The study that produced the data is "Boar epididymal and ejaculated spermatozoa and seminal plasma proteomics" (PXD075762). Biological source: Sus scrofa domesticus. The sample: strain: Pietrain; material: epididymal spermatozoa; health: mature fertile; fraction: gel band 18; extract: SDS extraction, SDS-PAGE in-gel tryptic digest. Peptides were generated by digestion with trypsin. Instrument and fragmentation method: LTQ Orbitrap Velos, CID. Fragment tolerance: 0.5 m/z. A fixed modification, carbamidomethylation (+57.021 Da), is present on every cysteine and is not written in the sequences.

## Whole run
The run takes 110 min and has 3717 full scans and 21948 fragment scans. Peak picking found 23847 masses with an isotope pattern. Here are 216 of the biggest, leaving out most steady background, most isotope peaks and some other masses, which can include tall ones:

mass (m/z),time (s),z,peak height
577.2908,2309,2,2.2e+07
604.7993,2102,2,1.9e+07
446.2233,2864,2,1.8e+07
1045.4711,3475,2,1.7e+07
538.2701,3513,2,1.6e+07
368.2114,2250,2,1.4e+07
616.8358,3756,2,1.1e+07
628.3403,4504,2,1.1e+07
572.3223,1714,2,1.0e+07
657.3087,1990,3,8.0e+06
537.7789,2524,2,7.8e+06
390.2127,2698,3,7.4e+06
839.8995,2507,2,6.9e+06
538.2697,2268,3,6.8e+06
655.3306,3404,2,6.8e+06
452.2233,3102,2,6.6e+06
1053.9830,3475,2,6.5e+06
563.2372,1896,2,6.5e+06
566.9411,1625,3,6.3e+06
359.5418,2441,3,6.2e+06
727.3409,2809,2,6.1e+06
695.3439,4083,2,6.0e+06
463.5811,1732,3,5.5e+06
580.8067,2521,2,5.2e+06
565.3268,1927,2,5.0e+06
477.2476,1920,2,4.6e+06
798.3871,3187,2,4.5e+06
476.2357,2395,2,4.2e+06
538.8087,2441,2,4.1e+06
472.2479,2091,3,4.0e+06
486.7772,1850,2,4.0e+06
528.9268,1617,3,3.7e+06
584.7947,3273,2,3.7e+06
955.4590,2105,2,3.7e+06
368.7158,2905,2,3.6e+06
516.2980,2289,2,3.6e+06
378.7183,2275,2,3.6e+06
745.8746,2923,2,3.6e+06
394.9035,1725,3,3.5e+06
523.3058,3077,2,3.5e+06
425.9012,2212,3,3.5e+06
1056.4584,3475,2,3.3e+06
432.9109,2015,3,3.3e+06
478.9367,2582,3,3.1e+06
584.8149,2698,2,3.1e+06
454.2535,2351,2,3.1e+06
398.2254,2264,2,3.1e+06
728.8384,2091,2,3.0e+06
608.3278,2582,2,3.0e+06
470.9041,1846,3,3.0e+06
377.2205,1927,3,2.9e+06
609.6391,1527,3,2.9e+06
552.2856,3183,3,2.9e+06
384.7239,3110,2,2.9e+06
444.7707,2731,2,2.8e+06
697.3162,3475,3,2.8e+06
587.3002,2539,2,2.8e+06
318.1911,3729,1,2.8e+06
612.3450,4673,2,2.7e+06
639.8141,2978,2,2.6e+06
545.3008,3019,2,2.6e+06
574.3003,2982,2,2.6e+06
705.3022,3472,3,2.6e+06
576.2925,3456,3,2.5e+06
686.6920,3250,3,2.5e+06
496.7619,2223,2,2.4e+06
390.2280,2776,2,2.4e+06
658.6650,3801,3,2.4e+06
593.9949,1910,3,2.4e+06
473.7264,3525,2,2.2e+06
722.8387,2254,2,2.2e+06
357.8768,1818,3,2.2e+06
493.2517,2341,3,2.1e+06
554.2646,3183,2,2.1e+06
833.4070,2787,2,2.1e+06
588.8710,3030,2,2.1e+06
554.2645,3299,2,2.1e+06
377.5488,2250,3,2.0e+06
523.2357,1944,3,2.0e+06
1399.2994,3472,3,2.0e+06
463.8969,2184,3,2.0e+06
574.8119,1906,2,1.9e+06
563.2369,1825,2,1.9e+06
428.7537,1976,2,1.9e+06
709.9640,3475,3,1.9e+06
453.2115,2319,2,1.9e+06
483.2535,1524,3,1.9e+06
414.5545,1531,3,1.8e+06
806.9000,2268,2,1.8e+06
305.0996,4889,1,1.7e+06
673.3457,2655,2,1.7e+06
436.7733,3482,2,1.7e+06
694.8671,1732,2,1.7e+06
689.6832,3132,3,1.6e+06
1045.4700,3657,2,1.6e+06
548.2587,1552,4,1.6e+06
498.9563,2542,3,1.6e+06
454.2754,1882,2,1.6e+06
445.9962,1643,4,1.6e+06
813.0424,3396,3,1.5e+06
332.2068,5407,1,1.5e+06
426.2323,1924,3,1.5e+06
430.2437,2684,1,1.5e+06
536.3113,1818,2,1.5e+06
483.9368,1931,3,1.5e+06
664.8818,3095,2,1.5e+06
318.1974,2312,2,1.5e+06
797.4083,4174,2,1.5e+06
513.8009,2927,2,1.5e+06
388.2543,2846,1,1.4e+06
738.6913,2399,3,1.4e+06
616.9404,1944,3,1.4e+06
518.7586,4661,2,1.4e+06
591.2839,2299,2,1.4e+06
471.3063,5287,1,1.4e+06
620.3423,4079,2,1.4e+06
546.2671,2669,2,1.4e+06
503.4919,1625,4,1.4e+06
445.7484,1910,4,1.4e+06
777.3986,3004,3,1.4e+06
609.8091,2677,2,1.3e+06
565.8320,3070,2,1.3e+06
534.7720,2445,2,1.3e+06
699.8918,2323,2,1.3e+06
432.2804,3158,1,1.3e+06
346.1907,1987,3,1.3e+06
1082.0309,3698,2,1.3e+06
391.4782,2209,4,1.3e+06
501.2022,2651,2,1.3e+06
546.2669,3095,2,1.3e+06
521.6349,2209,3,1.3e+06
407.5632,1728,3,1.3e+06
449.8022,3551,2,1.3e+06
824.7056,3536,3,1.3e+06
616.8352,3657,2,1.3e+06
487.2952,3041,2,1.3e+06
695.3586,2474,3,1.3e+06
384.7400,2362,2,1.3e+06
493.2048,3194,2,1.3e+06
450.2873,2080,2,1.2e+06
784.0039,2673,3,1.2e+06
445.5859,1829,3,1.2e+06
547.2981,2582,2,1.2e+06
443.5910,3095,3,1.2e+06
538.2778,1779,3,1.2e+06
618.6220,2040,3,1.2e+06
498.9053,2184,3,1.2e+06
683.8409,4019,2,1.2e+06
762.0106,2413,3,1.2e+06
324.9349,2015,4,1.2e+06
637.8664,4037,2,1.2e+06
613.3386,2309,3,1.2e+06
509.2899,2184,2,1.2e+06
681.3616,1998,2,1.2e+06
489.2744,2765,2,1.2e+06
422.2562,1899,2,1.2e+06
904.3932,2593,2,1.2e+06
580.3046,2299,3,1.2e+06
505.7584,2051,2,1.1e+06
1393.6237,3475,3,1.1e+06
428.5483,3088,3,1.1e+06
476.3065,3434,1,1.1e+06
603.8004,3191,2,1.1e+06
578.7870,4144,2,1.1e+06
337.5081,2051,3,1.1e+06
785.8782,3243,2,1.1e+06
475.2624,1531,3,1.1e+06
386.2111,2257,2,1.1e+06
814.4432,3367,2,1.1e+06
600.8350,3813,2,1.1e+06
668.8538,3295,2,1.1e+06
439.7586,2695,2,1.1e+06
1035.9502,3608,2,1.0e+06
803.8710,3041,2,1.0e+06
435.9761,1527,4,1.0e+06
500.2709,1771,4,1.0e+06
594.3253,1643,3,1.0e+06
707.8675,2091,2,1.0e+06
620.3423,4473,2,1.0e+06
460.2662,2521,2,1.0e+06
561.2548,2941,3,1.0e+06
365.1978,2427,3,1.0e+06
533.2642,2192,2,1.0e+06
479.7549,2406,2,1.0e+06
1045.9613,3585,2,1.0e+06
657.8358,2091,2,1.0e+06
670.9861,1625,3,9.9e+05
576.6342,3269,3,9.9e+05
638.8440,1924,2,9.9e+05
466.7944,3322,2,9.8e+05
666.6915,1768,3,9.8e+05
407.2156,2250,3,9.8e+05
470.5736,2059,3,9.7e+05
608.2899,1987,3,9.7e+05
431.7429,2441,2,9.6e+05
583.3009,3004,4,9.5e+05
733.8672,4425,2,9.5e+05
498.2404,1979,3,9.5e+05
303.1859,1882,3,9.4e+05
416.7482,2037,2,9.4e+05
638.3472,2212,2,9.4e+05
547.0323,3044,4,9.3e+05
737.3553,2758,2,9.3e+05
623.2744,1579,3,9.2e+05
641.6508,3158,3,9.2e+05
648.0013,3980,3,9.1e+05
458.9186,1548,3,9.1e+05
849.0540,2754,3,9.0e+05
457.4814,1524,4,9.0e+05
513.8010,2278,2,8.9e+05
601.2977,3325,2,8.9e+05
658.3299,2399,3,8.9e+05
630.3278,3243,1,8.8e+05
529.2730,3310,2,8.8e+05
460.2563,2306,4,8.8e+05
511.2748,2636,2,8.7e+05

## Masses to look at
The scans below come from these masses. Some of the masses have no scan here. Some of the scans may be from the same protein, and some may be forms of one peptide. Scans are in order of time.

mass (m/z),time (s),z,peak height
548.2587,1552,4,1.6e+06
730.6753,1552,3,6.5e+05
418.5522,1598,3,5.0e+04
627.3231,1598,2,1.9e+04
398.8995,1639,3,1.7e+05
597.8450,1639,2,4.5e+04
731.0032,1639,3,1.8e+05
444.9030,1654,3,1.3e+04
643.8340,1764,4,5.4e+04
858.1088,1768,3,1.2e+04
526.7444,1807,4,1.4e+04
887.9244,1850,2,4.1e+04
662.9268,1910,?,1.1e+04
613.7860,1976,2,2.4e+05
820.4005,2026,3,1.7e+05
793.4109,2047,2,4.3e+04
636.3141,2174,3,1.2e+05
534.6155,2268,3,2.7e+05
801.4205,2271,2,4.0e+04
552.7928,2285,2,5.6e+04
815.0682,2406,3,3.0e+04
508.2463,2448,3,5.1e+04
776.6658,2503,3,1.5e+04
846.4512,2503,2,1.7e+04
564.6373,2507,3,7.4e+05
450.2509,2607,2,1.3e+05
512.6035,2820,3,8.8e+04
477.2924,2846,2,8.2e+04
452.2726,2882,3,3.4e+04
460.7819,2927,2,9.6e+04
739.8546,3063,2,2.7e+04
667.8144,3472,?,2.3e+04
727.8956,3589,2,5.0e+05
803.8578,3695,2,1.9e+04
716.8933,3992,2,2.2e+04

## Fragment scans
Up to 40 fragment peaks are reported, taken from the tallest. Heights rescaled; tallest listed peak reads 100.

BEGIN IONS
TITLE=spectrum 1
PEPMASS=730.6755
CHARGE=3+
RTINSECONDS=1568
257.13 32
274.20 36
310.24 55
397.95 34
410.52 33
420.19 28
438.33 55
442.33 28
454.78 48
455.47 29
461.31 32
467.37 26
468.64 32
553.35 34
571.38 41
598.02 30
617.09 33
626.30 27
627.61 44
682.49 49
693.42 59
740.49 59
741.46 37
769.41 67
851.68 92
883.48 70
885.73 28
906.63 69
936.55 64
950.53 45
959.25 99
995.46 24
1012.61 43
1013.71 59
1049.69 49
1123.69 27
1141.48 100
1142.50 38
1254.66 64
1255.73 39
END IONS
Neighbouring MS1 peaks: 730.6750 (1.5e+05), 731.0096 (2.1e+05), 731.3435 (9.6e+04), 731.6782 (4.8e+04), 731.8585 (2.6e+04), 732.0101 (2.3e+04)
Likeliest peptide: LCNTHNPVIEENSEDKYK
Confidence in the match: 99%
Assigned peaks: 274.20 b2; 310.24 y2; 420.19 y3-H2O; 438.33 y3; 442.33 y7(2+); 553.35 y4; 571.38 y9(2+); 626.30 b5; 682.49 y5; 693.42 y17(3+); 740.49 b6; 741.46 b6+i; 769.41 y6; 851.68 y14(2+); 883.48 y7; 936.55 b8; 959.25 y16(2+); 995.46 y8-NH3; 1012.61 y8; 1049.69 b9; 1141.48 y9; 1142.50 y9+i; 1254.66 y10; 1255.73 y10+i

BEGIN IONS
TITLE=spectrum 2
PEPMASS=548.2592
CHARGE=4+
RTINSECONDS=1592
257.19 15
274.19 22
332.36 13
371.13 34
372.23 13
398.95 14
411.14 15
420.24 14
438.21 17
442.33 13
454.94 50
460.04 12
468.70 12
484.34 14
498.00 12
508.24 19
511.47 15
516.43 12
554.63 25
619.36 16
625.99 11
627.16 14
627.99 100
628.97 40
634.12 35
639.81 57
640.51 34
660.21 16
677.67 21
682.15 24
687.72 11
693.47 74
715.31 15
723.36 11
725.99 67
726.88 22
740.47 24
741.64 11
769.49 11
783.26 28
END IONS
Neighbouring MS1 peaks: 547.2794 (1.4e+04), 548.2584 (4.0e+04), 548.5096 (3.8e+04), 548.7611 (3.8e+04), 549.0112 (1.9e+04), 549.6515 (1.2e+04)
The same neutral mass as scan 1, in a different charge state and at about the same time. Shared peaks include that scan's b2, b6, y3, y6 and y7(2+).
Likeliest peptide: LCNTHNPVIEENSEDKYK
Confidence in the match: 99%
Assigned peaks: 274.19 b2; 371.13 b6(2+) or b3-NH3; 420.24 y3-H2O; 438.21 y3; 442.33 y7(2+); 468.70 b8(2+); 627.99 y10(2+); 639.81 y16(3+); 677.67 y11(2+); 682.15 y5 or b17(3+); 723.36 b6-NH3; 725.99 y12(2+); 740.47 b6; 741.64 b6+i; 769.49 y6; 783.26 y13(2+)

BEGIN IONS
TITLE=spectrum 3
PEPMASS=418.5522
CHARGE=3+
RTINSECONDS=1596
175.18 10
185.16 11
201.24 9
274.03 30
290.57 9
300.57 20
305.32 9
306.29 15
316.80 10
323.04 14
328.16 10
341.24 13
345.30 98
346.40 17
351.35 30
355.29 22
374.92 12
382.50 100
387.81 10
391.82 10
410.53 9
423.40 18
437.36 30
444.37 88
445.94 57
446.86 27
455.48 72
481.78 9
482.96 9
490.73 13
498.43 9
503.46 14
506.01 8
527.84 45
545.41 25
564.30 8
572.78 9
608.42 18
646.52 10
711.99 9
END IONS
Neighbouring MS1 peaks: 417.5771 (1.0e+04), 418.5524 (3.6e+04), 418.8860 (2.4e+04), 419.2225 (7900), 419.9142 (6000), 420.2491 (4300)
Likeliest peptide: GSRFCTTVAVR
Confidence in the match: 99%
Assigned peaks: 175.18 y1; 345.30 y3; 355.29 b6(2+); 444.37 y4; 455.48 b8(2+); 481.78 b9-H2O(2+); 490.73 b9(2+); 545.41 y5; 608.42 b5; 646.52 y6

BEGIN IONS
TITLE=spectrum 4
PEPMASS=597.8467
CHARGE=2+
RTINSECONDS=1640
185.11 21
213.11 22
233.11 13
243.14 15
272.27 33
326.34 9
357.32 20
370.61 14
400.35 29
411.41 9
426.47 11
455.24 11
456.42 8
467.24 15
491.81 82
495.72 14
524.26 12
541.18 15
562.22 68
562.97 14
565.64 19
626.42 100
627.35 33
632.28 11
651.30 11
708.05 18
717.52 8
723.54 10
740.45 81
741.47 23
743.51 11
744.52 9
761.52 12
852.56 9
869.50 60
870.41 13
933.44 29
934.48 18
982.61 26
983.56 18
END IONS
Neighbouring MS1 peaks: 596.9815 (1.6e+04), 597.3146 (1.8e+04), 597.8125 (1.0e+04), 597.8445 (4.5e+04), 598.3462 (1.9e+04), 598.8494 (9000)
Likeliest peptide: LVIENPEKPR
Confidence in the match: 99%
Assigned peaks: 213.11 b2; 272.27 y2; 326.34 b3; 400.35 y3; 455.24 b4; 491.81 y8(2+); 626.42 y5; 627.35 y5+i; 740.45 y6; 741.47 y6+i; 869.50 y7; 870.41 y7+i; 982.61 y8; 983.56 y8+i

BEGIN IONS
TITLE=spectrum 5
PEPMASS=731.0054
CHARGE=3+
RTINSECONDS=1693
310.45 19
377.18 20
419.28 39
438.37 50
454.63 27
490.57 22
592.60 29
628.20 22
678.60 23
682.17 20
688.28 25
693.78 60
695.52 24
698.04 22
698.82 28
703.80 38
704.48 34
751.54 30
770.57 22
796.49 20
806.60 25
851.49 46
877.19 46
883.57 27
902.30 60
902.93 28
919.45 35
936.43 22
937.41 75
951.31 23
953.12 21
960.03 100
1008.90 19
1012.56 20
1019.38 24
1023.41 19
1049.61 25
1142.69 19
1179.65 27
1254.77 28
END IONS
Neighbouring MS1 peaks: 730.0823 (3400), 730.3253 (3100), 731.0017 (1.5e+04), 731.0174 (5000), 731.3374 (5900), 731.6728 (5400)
Likeliest peptide: LCN(+0.98)THNPVIEENSEDKYK
Confidence in the match: 35%
Close rivals: LCNTHN(+0.98)PVIEENSEDKYK (15%); LCNTHNPVIEENSEDKYK picked at isotope +1 (15%); LCNTHNPVIEEN(+0.98)SEDKYK (5%); something else (30%)
Assigned peaks, assuming the first: 310.45 y2; 419.28 y10(3+); 438.37 y3; 628.20 y10(2+) or b16(3+); 693.78 y17(3+); 751.54 y6-H2O; 851.49 y14(2+); 877.19 b15(2+); 883.57 y7; 902.30 y15(2+); 919.45 b8-H2O; 937.41 b8; 1012.56 y8; 1023.41 b17(2+); 1179.65 b10; 1254.77 y10

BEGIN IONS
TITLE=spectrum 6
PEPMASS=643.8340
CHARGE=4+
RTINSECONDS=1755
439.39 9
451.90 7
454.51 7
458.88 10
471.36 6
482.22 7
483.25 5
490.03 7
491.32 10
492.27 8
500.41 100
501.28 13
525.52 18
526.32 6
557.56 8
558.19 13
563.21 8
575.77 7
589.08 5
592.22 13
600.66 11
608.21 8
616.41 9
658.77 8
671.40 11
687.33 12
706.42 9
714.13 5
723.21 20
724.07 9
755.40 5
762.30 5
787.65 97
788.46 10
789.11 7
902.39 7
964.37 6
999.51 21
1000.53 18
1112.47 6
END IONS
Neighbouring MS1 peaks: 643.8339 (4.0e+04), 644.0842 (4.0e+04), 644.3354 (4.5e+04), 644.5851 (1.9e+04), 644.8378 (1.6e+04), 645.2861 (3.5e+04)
Likeliest peptide: KQSPPKKPTPAAAAAEPFDNSTYR
Confidence in the match: 90%
Assigned peaks: 439.39 y3; 451.90 y7(2+); 458.88 b14(3+); 500.41 y8(2+); 525.52 b16(3+); 616.41 b12(2+); 671.40 y12(2+); 687.33 b14(2+); 723.21 b15(2+); 755.40 y6; 787.65 b16(2+); 902.39 y7; 999.51 y8

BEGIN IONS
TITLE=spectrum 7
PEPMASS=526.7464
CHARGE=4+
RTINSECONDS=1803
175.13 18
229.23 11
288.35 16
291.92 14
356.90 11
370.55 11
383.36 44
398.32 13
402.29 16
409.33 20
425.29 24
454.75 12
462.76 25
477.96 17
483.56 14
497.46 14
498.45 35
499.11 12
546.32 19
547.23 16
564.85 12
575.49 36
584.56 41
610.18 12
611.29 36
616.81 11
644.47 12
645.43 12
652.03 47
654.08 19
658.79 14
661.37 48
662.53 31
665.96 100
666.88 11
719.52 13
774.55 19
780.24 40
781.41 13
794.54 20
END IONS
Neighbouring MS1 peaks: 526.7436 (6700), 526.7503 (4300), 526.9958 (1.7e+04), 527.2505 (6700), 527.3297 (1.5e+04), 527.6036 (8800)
Likeliest peptide: DRNSHGQEVSGYIDYAHR
Confidence in the match: 99%
Assigned peaks: 175.13 y1; 383.36 y3; 398.32 b7(2+); 462.76 b8(2+); 546.32 y4; 575.49 b11-H2O(2+); 584.56 b11(2+); 610.18 b5; 661.37 y5; 665.96 b12(2+); 719.52 y12(2+); 774.55 y6; 780.24 b14(2+)

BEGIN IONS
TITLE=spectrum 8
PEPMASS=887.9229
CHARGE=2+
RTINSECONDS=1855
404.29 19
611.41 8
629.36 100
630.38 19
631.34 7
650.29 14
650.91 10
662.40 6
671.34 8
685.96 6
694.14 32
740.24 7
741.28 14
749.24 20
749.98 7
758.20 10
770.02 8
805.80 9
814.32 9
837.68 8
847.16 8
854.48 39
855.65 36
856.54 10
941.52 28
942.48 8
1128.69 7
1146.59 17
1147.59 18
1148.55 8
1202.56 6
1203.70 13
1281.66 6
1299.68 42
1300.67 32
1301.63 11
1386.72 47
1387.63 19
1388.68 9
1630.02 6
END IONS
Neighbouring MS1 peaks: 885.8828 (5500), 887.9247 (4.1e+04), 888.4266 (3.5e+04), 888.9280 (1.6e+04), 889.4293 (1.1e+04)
Likeliest peptide: FLQSPNM(+15.99)SPQPQGAEK
Confidence in the match: 99%
Assigned peaks: 404.29 y4; 611.41 y6-H2O; 629.36 y6; 630.38 y6+i; 650.29 y12(2+); 694.14 y13(2+); 758.20 y14(2+); 814.32 y15(2+); 854.48 y8; 941.52 y9; 942.48 y9+i; 1128.69 b10-H2O; 1146.59 b10; 1202.56 y11; 1281.66 y12-H2O; 1299.68 y12; 1300.67 y12+i; 1386.72 y13; 1387.63 y13+i

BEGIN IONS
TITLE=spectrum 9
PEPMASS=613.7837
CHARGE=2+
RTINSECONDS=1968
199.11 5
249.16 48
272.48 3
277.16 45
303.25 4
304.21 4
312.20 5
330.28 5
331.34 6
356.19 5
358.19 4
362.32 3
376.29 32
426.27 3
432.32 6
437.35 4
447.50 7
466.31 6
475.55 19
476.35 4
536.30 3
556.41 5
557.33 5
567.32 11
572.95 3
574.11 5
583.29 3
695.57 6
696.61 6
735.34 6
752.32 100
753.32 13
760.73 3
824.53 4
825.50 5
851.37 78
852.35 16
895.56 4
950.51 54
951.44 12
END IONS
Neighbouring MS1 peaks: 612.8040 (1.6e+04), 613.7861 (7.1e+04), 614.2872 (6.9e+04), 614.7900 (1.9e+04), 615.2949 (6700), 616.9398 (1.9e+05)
Likeliest peptide: LYVVCCQER
Confidence in the match: 99%
Assigned peaks: 249.16 a2; 277.16 b2; 304.21 y2; 358.19 b3-H2O; 376.29 b3; 426.27 y6(2+); 432.32 y3; 475.55 y7(2+) or b4; 735.34 y5-NH3; 752.32 y5; 753.32 y5+i; 851.37 y6; 852.35 y6+i; 895.56 a7; 950.51 y7; 951.44 y7+i

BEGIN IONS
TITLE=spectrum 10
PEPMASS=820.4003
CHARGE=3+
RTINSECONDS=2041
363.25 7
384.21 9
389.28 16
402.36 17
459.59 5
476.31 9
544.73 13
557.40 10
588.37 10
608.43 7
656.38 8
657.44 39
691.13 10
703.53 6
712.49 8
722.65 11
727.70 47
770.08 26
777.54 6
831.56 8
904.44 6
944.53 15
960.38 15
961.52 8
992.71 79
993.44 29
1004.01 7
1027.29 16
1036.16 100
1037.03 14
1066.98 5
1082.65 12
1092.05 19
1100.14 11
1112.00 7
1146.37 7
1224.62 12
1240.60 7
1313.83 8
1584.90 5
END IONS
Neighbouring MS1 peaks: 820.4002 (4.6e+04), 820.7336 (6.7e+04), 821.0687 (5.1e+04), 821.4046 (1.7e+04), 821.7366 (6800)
Against scan 8, the neutral mass is about 684.35 Da heavier. Moved by the same mass, divided by the ion's charge: that scan's y6 to 1313.83 (y13 here), y12(2+) to 992.71 (y19(2+) here), y13(2+) to 1036.16 (y20(2+) here), y14(2+) to 1100.14 (y21(2+) here).
Likeliest peptide: FLQSPNM(+15.99)SPQPQGAEKDSVPGTK
Confidence in the match: 99%
Assigned peaks: 384.21 y4-H2O; 389.28 b3; 402.36 y4; 476.31 b4; 544.73 y11(2+); 588.37 y6; 657.44 y13(2+); 691.13 y20(3+); 703.53 y7; 712.49 y14-H2O(2+); 727.70 y21-H2O(3+); 770.08 y15(2+); 831.56 y8; 904.44 b8-NH3; 960.38 y9; 961.52 y9+i; 992.71 y19(2+); 1027.29 y20-H2O(2+); 1036.16 y20(2+); 1100.14 y21(2+); 1313.83 y13

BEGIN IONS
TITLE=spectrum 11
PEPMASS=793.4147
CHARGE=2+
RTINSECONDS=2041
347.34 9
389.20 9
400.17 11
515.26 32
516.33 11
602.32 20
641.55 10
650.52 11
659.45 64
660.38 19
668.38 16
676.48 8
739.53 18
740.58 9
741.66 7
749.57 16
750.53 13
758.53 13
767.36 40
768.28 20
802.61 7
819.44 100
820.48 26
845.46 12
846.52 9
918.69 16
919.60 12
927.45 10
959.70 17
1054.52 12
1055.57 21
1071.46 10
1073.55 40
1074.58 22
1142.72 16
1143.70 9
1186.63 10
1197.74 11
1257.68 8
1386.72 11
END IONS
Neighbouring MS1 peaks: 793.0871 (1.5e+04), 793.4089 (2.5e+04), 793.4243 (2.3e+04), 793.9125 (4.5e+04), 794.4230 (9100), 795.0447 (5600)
Likeliest peptide: AQEAINNSVGSPASIK
Confidence in the match: 99%
Assigned peaks: 347.34 y3; 400.17 b4; 515.26 y5; 516.33 y5+i; 602.32 y6; 659.45 y7; 660.38 y7+i; 758.53 y8; 845.46 y9; 927.45 b9; 1054.52 b11-NH3; 1055.57 y11-H2O; 1071.46 b11; 1073.55 y11; 1074.58 y11+i; 1186.63 y12; 1257.68 y13; 1386.72 y14

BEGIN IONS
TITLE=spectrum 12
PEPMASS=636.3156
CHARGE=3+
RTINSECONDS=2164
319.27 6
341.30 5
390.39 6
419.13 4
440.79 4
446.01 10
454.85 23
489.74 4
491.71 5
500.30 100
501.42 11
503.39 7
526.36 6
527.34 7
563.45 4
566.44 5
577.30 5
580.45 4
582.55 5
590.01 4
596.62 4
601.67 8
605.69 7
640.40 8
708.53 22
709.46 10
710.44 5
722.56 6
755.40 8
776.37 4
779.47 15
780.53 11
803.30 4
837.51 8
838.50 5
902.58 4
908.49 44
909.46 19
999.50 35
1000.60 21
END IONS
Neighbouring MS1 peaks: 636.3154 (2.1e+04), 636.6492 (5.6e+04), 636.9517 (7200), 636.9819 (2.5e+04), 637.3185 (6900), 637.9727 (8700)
Relative to scan 6, the neutral mass is about 665.38 Da lighter. The peaks in common include that scan's y6, y7, y8 and y8(2+). Shifted by that mass, divided by the ion's charge: scan 6's b15(2+) to 390.39 (b9(2+) here), b16(2+) to 454.85 (b10(2+) here).
Likeliest peptide: KPTPAAAAAEPFDNSTYR
Confidence in the match: 99%
Assigned peaks: 319.27 b7(2+); 390.39 b9(2+); 446.01 b10-H2O(2+); 454.85 b10(2+); 500.30 y8(2+); 503.39 b11(2+); 526.36 y4; 566.44 b6; 640.40 y5; 708.53 b8; 709.46 b8+i; 755.40 y6; 779.47 b9; 902.58 y7; 908.49 b10; 909.46 b10+i; 999.50 y8; 1000.60 y8+i

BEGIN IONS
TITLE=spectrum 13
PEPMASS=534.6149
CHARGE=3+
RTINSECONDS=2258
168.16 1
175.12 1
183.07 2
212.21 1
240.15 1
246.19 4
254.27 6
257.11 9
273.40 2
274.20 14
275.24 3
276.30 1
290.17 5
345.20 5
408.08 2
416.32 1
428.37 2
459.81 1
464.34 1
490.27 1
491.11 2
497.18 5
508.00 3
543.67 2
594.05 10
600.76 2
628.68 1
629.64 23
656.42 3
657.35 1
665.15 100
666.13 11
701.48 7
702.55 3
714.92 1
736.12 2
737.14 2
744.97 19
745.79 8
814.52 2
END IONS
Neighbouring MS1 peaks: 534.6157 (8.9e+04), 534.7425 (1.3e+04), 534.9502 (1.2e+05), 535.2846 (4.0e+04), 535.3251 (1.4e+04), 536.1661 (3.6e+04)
Likeliest peptide: LCAATASILGKPEDR
Confidence in the match: 99%
Assigned peaks: 246.19 a2; 257.11 b2-NH3; 274.20 b2; 290.17 y2; 345.20 b3; 408.08 y7(2+); 497.18 y14(3+); 508.00 y9(2+); 594.05 y11(2+); 629.64 y12(2+); 665.15 y13(2+); 701.48 y6; 702.55 y6+i; 744.97 y14(2+); 814.52 y7

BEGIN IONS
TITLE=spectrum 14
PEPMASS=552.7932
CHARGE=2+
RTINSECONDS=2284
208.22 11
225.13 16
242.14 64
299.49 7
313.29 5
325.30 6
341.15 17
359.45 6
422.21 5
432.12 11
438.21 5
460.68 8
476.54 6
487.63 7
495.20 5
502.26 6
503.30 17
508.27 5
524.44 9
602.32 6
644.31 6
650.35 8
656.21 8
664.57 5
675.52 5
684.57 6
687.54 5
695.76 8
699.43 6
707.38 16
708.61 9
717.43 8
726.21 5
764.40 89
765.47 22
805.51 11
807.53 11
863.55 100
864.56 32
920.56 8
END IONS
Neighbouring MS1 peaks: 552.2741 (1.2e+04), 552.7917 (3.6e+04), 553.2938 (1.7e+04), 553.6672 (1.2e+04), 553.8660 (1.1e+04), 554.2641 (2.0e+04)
Likeliest peptide: LQVGGFEQAR
Confidence in the match: 99%
Assigned peaks: 225.13 b2-NH3; 242.14 b2; 313.29 a3; 341.15 b3; 432.12 y8(2+); 438.21 b5-NH3; 503.30 y4; 602.32 b6; 650.35 y5; 707.38 y6; 764.40 y7; 765.47 y7+i; 863.55 y8; 864.56 y8+i

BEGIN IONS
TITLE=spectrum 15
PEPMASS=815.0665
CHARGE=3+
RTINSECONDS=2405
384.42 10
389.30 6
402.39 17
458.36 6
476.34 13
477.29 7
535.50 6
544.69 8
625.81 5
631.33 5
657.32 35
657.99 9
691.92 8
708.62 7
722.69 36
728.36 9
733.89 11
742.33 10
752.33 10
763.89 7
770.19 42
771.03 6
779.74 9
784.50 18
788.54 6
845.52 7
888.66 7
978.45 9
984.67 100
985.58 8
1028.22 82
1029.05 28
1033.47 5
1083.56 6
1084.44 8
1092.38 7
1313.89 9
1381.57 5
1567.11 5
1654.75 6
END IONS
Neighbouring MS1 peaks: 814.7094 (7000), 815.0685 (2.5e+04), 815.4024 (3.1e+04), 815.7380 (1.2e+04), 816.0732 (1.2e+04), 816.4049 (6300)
Compared with scan 10, this peptide measures about 16.00 Da lighter. Recurring here: that scan's b3, b4, y4, y13, y13(2+) and y15(2+). Moved by the same mass, divided by the ion's charge: that scan's y19(2+) to 984.67, y20(2+) to 1028.22, y21(2+) to 1092.38.
Likeliest peptide: FLQSPNMSPQPQGAEKDSVPGTK
Confidence in the match: 90%
Assigned peaks: 384.42 y4-H2O; 389.30 b3; 402.39 y4; 458.36 b4-H2O; 476.34 b4; 657.32 y13(2+); 722.69 y21-H2O(3+); 742.33 b14(2+); 770.19 y15(2+); 888.66 b8-NH3; 984.67 y19(2+); 1028.22 y20(2+); 1092.38 y21(2+); 1313.89 y13

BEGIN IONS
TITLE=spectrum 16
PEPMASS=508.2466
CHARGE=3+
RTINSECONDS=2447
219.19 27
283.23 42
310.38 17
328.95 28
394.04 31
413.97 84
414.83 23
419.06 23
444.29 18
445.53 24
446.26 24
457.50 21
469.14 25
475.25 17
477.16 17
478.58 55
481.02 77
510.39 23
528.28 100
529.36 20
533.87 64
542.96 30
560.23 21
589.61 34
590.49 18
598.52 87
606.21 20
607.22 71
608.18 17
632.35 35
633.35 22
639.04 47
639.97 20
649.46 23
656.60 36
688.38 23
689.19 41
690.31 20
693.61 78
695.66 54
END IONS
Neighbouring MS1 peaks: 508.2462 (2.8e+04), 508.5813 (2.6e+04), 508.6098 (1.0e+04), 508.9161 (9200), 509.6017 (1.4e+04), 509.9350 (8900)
Likeliest peptide: M(+15.99)YQEEGLKAFYK
Confidence in the match: 99%
Assigned peaks: 283.23 a2; 310.38 y2; 328.95 y5(2+); 413.97 y7(2+); 478.58 y8(2+); 528.28 y4; 529.36 y4+i; 533.87 b9(2+); 542.96 y9(2+); 607.22 b10(2+) or y10(2+); 656.60 y5; 688.38 y11(2+); 689.19 b11(2+)

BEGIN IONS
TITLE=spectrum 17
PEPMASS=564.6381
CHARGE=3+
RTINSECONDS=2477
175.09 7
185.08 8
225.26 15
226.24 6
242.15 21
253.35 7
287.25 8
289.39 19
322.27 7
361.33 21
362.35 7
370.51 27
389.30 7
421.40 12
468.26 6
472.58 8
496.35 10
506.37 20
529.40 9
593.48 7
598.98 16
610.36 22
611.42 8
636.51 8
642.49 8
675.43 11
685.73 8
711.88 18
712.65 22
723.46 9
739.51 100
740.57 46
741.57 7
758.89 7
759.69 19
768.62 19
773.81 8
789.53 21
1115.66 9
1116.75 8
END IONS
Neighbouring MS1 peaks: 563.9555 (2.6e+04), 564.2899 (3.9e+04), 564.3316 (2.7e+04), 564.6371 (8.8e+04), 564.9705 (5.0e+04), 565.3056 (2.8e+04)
Likeliest peptide: RLPENLYNDRVFR
Confidence in the match: 99%
Assigned peaks: 175.09 y1; 253.35 b2-NH3; 289.39 y4(2+); 322.27 y2; 421.40 y3; 496.35 b4; 593.48 b5-NH3; 598.98 y9(2+); 610.36 b5; 611.42 b5+i; 636.51 b10(2+); 675.43 y5-NH3; 711.88 y11(2+); 723.46 b6; 759.69 b12(2+) or y12-H2O(2+); 768.62 y12(2+); 1115.66 b9

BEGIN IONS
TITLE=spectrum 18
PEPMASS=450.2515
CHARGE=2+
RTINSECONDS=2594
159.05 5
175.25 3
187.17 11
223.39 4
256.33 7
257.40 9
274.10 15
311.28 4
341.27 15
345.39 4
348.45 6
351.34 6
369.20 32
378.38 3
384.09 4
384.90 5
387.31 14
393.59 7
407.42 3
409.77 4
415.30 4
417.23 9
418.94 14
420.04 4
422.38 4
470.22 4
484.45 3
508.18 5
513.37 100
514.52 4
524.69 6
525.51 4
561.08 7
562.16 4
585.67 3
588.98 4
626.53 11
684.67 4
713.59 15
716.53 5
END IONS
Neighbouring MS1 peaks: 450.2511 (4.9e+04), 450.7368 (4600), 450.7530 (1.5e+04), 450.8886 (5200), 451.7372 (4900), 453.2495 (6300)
Likeliest peptide: DASLPALGR
Confidence in the match: 99%
Assigned peaks: 175.25 y1; 187.17 b2; 256.33 b3-H2O; 257.40 y5(2+); 274.10 b3; 345.39 y3; 369.20 b4-H2O; 387.31 b4; 484.45 b5; 513.37 y5; 514.52 y5+i; 626.53 y6; 713.59 y7

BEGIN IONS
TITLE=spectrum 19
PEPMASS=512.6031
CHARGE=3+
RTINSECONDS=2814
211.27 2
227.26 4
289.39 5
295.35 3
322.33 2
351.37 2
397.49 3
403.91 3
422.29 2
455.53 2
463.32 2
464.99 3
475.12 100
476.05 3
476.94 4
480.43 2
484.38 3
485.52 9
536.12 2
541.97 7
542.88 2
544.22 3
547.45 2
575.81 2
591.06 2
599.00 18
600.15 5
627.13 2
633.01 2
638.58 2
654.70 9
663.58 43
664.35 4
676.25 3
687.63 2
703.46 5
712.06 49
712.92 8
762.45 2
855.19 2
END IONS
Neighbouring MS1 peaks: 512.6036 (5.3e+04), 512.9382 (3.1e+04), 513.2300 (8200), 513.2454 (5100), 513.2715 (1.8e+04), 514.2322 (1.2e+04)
Likeliest peptide: LPENLYNDRVFR
Confidence in the match: 99%
Assigned peaks: 403.91 y6(2+); 475.12 y11(3+); 480.43 b8(2+); 485.52 y7(2+); 541.97 y8(2+); 599.00 y9(2+) or b10-H2O(2+); 654.70 y10-H2O(2+) or y10-NH3(2+); 663.58 y10(2+); 712.06 y11(2+)

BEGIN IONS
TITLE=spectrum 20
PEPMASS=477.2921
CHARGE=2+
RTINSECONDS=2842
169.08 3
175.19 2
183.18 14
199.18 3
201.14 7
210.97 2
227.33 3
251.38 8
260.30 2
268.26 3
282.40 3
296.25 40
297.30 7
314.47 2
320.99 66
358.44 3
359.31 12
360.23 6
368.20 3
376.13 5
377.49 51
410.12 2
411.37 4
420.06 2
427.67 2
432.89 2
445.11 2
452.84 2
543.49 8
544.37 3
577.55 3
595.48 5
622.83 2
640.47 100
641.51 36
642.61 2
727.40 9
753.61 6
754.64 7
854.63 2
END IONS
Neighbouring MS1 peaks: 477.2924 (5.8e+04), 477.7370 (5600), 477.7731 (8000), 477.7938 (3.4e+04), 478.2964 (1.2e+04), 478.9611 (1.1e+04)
Likeliest peptide: VTLPAIPSR
Confidence in the match: 99%
Assigned peaks: 175.19 y1; 183.18 b2-H2O; 201.14 b2; 296.25 b3-H2O; 320.99 y6(2+); 359.31 y3; 377.49 y7(2+); 411.37 b4; 543.49 y5; 544.37 y5+i; 577.55 b6-H2O; 595.48 b6; 640.47 y6; 641.51 y6+i; 753.61 y7

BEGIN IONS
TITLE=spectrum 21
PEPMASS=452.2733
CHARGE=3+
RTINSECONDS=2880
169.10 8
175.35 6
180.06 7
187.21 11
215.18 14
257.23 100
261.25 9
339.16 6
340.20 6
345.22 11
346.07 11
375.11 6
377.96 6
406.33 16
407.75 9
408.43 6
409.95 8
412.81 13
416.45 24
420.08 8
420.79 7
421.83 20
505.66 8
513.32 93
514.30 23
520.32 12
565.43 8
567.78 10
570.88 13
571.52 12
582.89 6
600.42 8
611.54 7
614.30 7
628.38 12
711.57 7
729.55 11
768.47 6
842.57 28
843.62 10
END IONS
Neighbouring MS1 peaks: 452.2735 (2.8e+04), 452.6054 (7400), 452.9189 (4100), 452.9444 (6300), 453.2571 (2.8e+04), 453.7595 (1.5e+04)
Compared with scan 18, this peptide measures about 455.31 Da heavier. Shared peaks include that scan's y1, y3, y5 and y5(2+). Shifted by that mass: that scan's b3 to 729.55 (b7 here), b4 to 842.57 (b8 here).
Likeliest peptide: TILKDASLPALGR
Confidence in the match: 99%
Assigned peaks: 175.35 y1; 187.21 a2; 215.18 b2; 257.23 y5(2+); 345.22 y3; 412.81 b8-H2O(2+) or y12-H2O(3+); 416.45 y4; 421.83 b8(2+); 513.32 y5; 570.88 y11(2+); 729.55 b7; 842.57 b8; 843.62 b8+i

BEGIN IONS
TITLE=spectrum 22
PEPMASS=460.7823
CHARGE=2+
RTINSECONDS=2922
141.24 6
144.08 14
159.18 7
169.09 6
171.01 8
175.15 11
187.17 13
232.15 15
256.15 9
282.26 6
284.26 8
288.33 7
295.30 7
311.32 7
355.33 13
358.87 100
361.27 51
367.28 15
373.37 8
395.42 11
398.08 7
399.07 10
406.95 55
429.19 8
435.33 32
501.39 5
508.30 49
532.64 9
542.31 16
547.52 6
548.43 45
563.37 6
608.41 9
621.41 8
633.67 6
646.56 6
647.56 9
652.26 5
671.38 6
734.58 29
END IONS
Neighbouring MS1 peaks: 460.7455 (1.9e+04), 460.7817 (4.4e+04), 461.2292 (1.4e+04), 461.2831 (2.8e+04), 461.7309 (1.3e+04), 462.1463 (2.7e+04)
Likeliest peptide: VSSVIFIR
Confidence in the match: 99%
Assigned peaks: 159.18 a2; 169.09 b2-H2O; 175.15 y1; 187.17 b2; 256.15 b3-H2O; 288.33 y2; 355.33 b4-H2O; 358.87 y6-H2O(2+); 373.37 b4; 435.33 y3; 548.43 y4; 647.56 y5; 734.58 y6

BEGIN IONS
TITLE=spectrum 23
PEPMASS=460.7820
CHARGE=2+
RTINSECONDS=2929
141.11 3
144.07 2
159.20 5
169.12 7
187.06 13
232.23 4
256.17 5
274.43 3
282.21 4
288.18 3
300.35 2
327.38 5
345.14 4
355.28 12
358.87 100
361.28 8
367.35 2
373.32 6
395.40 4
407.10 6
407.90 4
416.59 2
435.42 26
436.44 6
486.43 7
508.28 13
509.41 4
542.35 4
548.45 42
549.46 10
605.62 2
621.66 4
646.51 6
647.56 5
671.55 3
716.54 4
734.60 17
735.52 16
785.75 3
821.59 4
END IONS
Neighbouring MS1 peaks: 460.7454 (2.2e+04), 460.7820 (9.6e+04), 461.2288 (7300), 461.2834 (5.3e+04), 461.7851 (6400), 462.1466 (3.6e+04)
Same precursor as scan 22 and at about the same time. Shared peaks include scan 22's b2, b4, y2, y3, y4 and y6.
Likeliest peptide: VSSVIFIR
Confidence in the match: 99%
Assigned peaks: 159.20 a2; 169.12 b2-H2O; 187.06 b2; 256.17 b3-H2O; 288.18 y2; 355.28 b4-H2O; 358.87 y6-H2O(2+); 373.32 b4; 435.42 y3; 436.44 y3+i; 486.43 b5; 548.45 y4; 549.46 y4+i; 716.54 y6-H2O; 734.60 y6; 821.59 y7

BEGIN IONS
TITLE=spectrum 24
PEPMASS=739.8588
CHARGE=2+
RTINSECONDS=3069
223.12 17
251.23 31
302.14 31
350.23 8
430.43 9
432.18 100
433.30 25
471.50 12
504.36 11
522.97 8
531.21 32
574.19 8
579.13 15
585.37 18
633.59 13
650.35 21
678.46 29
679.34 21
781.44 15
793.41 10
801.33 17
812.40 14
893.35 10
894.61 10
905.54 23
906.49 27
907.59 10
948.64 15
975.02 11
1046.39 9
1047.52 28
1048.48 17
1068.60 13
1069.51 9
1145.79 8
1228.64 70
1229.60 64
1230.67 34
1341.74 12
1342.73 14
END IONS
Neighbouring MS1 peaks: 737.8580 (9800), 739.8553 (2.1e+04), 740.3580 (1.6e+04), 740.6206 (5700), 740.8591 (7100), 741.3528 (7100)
Likeliest peptide: HICYNLFVPCR
Confidence in the match: 90%
Assigned peaks: 223.12 a2; 251.23 b2; 432.18 y3; 433.30 y3+i; 531.21 y4; 574.19 b4; 678.46 y5; 801.33 b6; 905.54 y7; 948.64 b7; 1047.52 b8; 1048.48 b8+i; 1068.60 y8; 1069.51 y8+i; 1228.64 y9; 1229.60 y9+i; 1341.74 y10

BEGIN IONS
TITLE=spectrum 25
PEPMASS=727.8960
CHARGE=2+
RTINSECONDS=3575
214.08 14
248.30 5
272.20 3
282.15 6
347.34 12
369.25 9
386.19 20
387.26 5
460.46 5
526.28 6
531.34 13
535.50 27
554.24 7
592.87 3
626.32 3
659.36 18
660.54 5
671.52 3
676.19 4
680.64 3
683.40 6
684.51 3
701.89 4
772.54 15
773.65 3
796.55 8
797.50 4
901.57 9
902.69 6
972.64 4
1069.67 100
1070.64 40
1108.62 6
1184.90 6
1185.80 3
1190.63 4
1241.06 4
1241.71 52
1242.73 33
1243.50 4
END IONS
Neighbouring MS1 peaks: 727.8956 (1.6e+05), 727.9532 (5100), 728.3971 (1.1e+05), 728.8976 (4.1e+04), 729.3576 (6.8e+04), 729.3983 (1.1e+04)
Likeliest peptide: NVGDPAEIQALVTK
Confidence in the match: 99%
Assigned peaks: 214.08 b2; 248.30 y2; 347.34 y3; 369.25 b4-NH3; 386.19 b4; 387.26 b4+i; 460.46 y4; 526.28 a6; 531.34 y5; 535.50 y10(2+); 554.24 b6; 592.87 y11(2+); 659.36 y6; 660.54 y6+i; 683.40 b7; 684.51 b7+i; 772.54 y7; 773.65 y7+i; 796.55 b8; 797.50 b8+i; 901.57 y8; 902.69 y8+i; 972.64 y9; 1069.67 y10; 1070.64 y10+i; 1108.62 b11; 1190.63 b12-NH3; 1241.71 y12; 1242.73 y12+i

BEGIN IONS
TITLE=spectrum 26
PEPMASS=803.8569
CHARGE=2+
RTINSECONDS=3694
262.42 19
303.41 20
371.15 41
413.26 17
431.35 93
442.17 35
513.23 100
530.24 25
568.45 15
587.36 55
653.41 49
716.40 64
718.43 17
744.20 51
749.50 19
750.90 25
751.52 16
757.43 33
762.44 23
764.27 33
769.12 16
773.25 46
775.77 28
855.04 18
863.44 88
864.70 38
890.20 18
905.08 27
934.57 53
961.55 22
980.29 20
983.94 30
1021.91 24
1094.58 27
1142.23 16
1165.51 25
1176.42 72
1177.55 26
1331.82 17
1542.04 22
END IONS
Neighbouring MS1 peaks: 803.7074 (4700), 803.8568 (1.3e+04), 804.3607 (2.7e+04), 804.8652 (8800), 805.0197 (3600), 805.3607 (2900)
Likeliest peptide: (-17.03)-QCVAACAFEGVQQR
Confidence in the match: 99%
Assigned peaks: 371.15 b3; 413.26 y3-H2O; 431.35 y3; 442.17 b4; 513.23 b5; 530.24 y4; 587.36 y5; 716.40 y6; 744.20 b7; 863.44 y7; 934.57 y8; 1094.58 y9; 1165.51 y10; 1176.42 b11; 1177.55 b11+i

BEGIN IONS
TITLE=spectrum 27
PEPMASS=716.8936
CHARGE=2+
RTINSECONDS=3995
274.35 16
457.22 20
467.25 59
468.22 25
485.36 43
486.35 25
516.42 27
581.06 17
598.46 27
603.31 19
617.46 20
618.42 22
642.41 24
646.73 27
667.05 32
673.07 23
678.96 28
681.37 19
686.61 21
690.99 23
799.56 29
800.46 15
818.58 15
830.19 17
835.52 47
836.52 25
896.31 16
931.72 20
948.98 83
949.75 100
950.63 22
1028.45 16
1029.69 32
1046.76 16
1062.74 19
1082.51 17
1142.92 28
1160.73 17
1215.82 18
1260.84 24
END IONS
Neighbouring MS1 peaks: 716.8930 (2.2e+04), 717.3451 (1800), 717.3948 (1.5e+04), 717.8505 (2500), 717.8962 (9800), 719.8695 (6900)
Likeliest peptide: AAQTLLW(+31.99)TELVR
Confidence in the match: 90%
Assigned peaks: 274.35 y2; 467.25 b5-H2O; 468.22 b5-H2O+i; 485.36 b5; 516.42 y4; 598.46 b6; 617.46 y5; 681.37 y11(2+); 799.56 b7-NH3; 800.46 b7-NH3+i; 818.58 y6-NH3; 835.52 y6; 836.52 y6+i

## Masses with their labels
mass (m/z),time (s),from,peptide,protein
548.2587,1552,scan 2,LCNTHNPVIEENSEDKYK,LY6K
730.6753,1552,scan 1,LCNTHNPVIEENSEDKYK,LY6K
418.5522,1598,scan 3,GSRFCTTVAVR,LY6K
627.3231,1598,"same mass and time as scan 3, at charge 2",GSRFCTTVAVR,LY6K
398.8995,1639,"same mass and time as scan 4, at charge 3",LVIENPEKPR,LYRM4
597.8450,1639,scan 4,LVIENPEKPR,LYRM4
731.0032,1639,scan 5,LCN(+0.98)THNPVIEENSEDKYK (only a guess),"LY6K, if the peptide is right"
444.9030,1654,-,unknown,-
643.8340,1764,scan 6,KQSPPKKPTPAAAAAEPFDNSTYR,"NADH dehydrogenase [ubiquinone] flavoprotein 3, mitochondrial (A0A480TFA5)"
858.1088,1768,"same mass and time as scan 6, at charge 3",KQSPPKKPTPAAAAAEPFDNSTYR,"NADH dehydrogenase [ubiquinone] flavoprotein 3, mitochondrial (A0A480TFA5)"
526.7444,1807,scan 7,DRNSHGQEVSGYIDYAHR,CFAP299
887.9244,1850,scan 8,FLQSPNM(+15.99)SPQPQGAEK,Spermatogenesis associated 32 (A0A8D1KCP9)
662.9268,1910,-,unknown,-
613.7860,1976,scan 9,LYVVCCQER,LY6K
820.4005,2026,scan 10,FLQSPNM(+15.99)SPQPQGAEKDSVPGTK,Spermatogenesis associated 32 (A0A8D1KCP9)
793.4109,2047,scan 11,AQEAINNSVGSPASIK,Outer dynein arm-docking complex subunit 4 (A0A8D1T7N7)
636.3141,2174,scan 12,KPTPAAAAAEPFDNSTYR,"NADH dehydrogenase [ubiquinone] flavoprotein 3, mitochondrial (A0A480TFA5)"
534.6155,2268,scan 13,LCAATASILGKPEDR,DDT
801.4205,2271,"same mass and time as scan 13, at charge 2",LCAATASILGKPEDR,DDT
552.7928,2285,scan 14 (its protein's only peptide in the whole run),LQVGGFEQAR,Mitochondrial thiamine pyrophosphate carrier (A0A8D0V532) (rests on one peptide)
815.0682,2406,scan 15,FLQSPNMSPQPQGAEKDSVPGTK,Spermatogenesis associated 32 (A0A8D1KCP9)
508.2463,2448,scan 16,M(+15.99)YQEEGLKAFYK,SLC25A3
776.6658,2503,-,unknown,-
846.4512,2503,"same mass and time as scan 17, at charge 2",RLPENLYNDRVFR,UQCRB
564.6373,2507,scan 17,RLPENLYNDRVFR,UQCRB
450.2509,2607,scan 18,DASLPALGR,HADHA
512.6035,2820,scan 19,LPENLYNDRVFR,UQCRB
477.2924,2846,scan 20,VTLPAIPSR,ZAN
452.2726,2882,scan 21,TILKDASLPALGR,HADHA
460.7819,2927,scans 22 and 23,VSSVIFIR,CFAP299
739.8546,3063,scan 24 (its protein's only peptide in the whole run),HICYNLFVPCR,Inactive ribonuclease-like protein 9 (A0A8D0WSS8) (rests on one peptide)
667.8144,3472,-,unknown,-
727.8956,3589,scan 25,NVGDPAEIQALVTK,LYRM4
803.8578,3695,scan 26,(-17.03)-QCVAACAFEGVQQR,LY6K
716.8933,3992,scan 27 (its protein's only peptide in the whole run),AAQTLLW(+31.99)TELVR,NDUFS8 (rests on one peptide)

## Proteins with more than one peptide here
- Scans 1, 2, 3, 9 and 26: 4 peptides of Lymphocyte antigen 6 family member K (LY6K, A0A4X1UTL0). These scans cover residues 52-62, 73-86 and 100-126 of its 157 residues. Scan 5 may belong here too.
- Scans 4 and 25: 2 peptides of LYR motif containing 4 (LYRM4, A0A4X1SKN3). These scans cover residues 45-58 and 81-90 of its 91 residues.
- Scans 6 and 12: 2 peptides of NADH dehydrogenase [ubiquinone] flavoprotein 3, mitochondrial (A0A480TFA5). These scans cover residues 76-99 of its 135 residues.
- Scans 7, 22 and 23: 2 peptides of Cilia- and flagella-associated protein 299 (CFAP299, A0A4X1T0G7). These scans cover residues 110-135 of its 233 residues.
- Scans 8, 10 and 15: 2 peptides of Spermatogenesis associated 32 (A0A8D1KCP9). These scans cover residues 295-317 of its 338 residues.
- Scans 17 and 19: 2 peptides of Cytochrome b-c1 complex subunit 7 (UQCRB, A0A4X1U2M7). These scans cover residues 50-62 of its 111 residues.
- Scans 18 and 21: 2 peptides of Trifunctional enzyme subunit alpha, mitochondrial (HADHA, Q29554). These scans cover residues 387-399 of its 763 residues.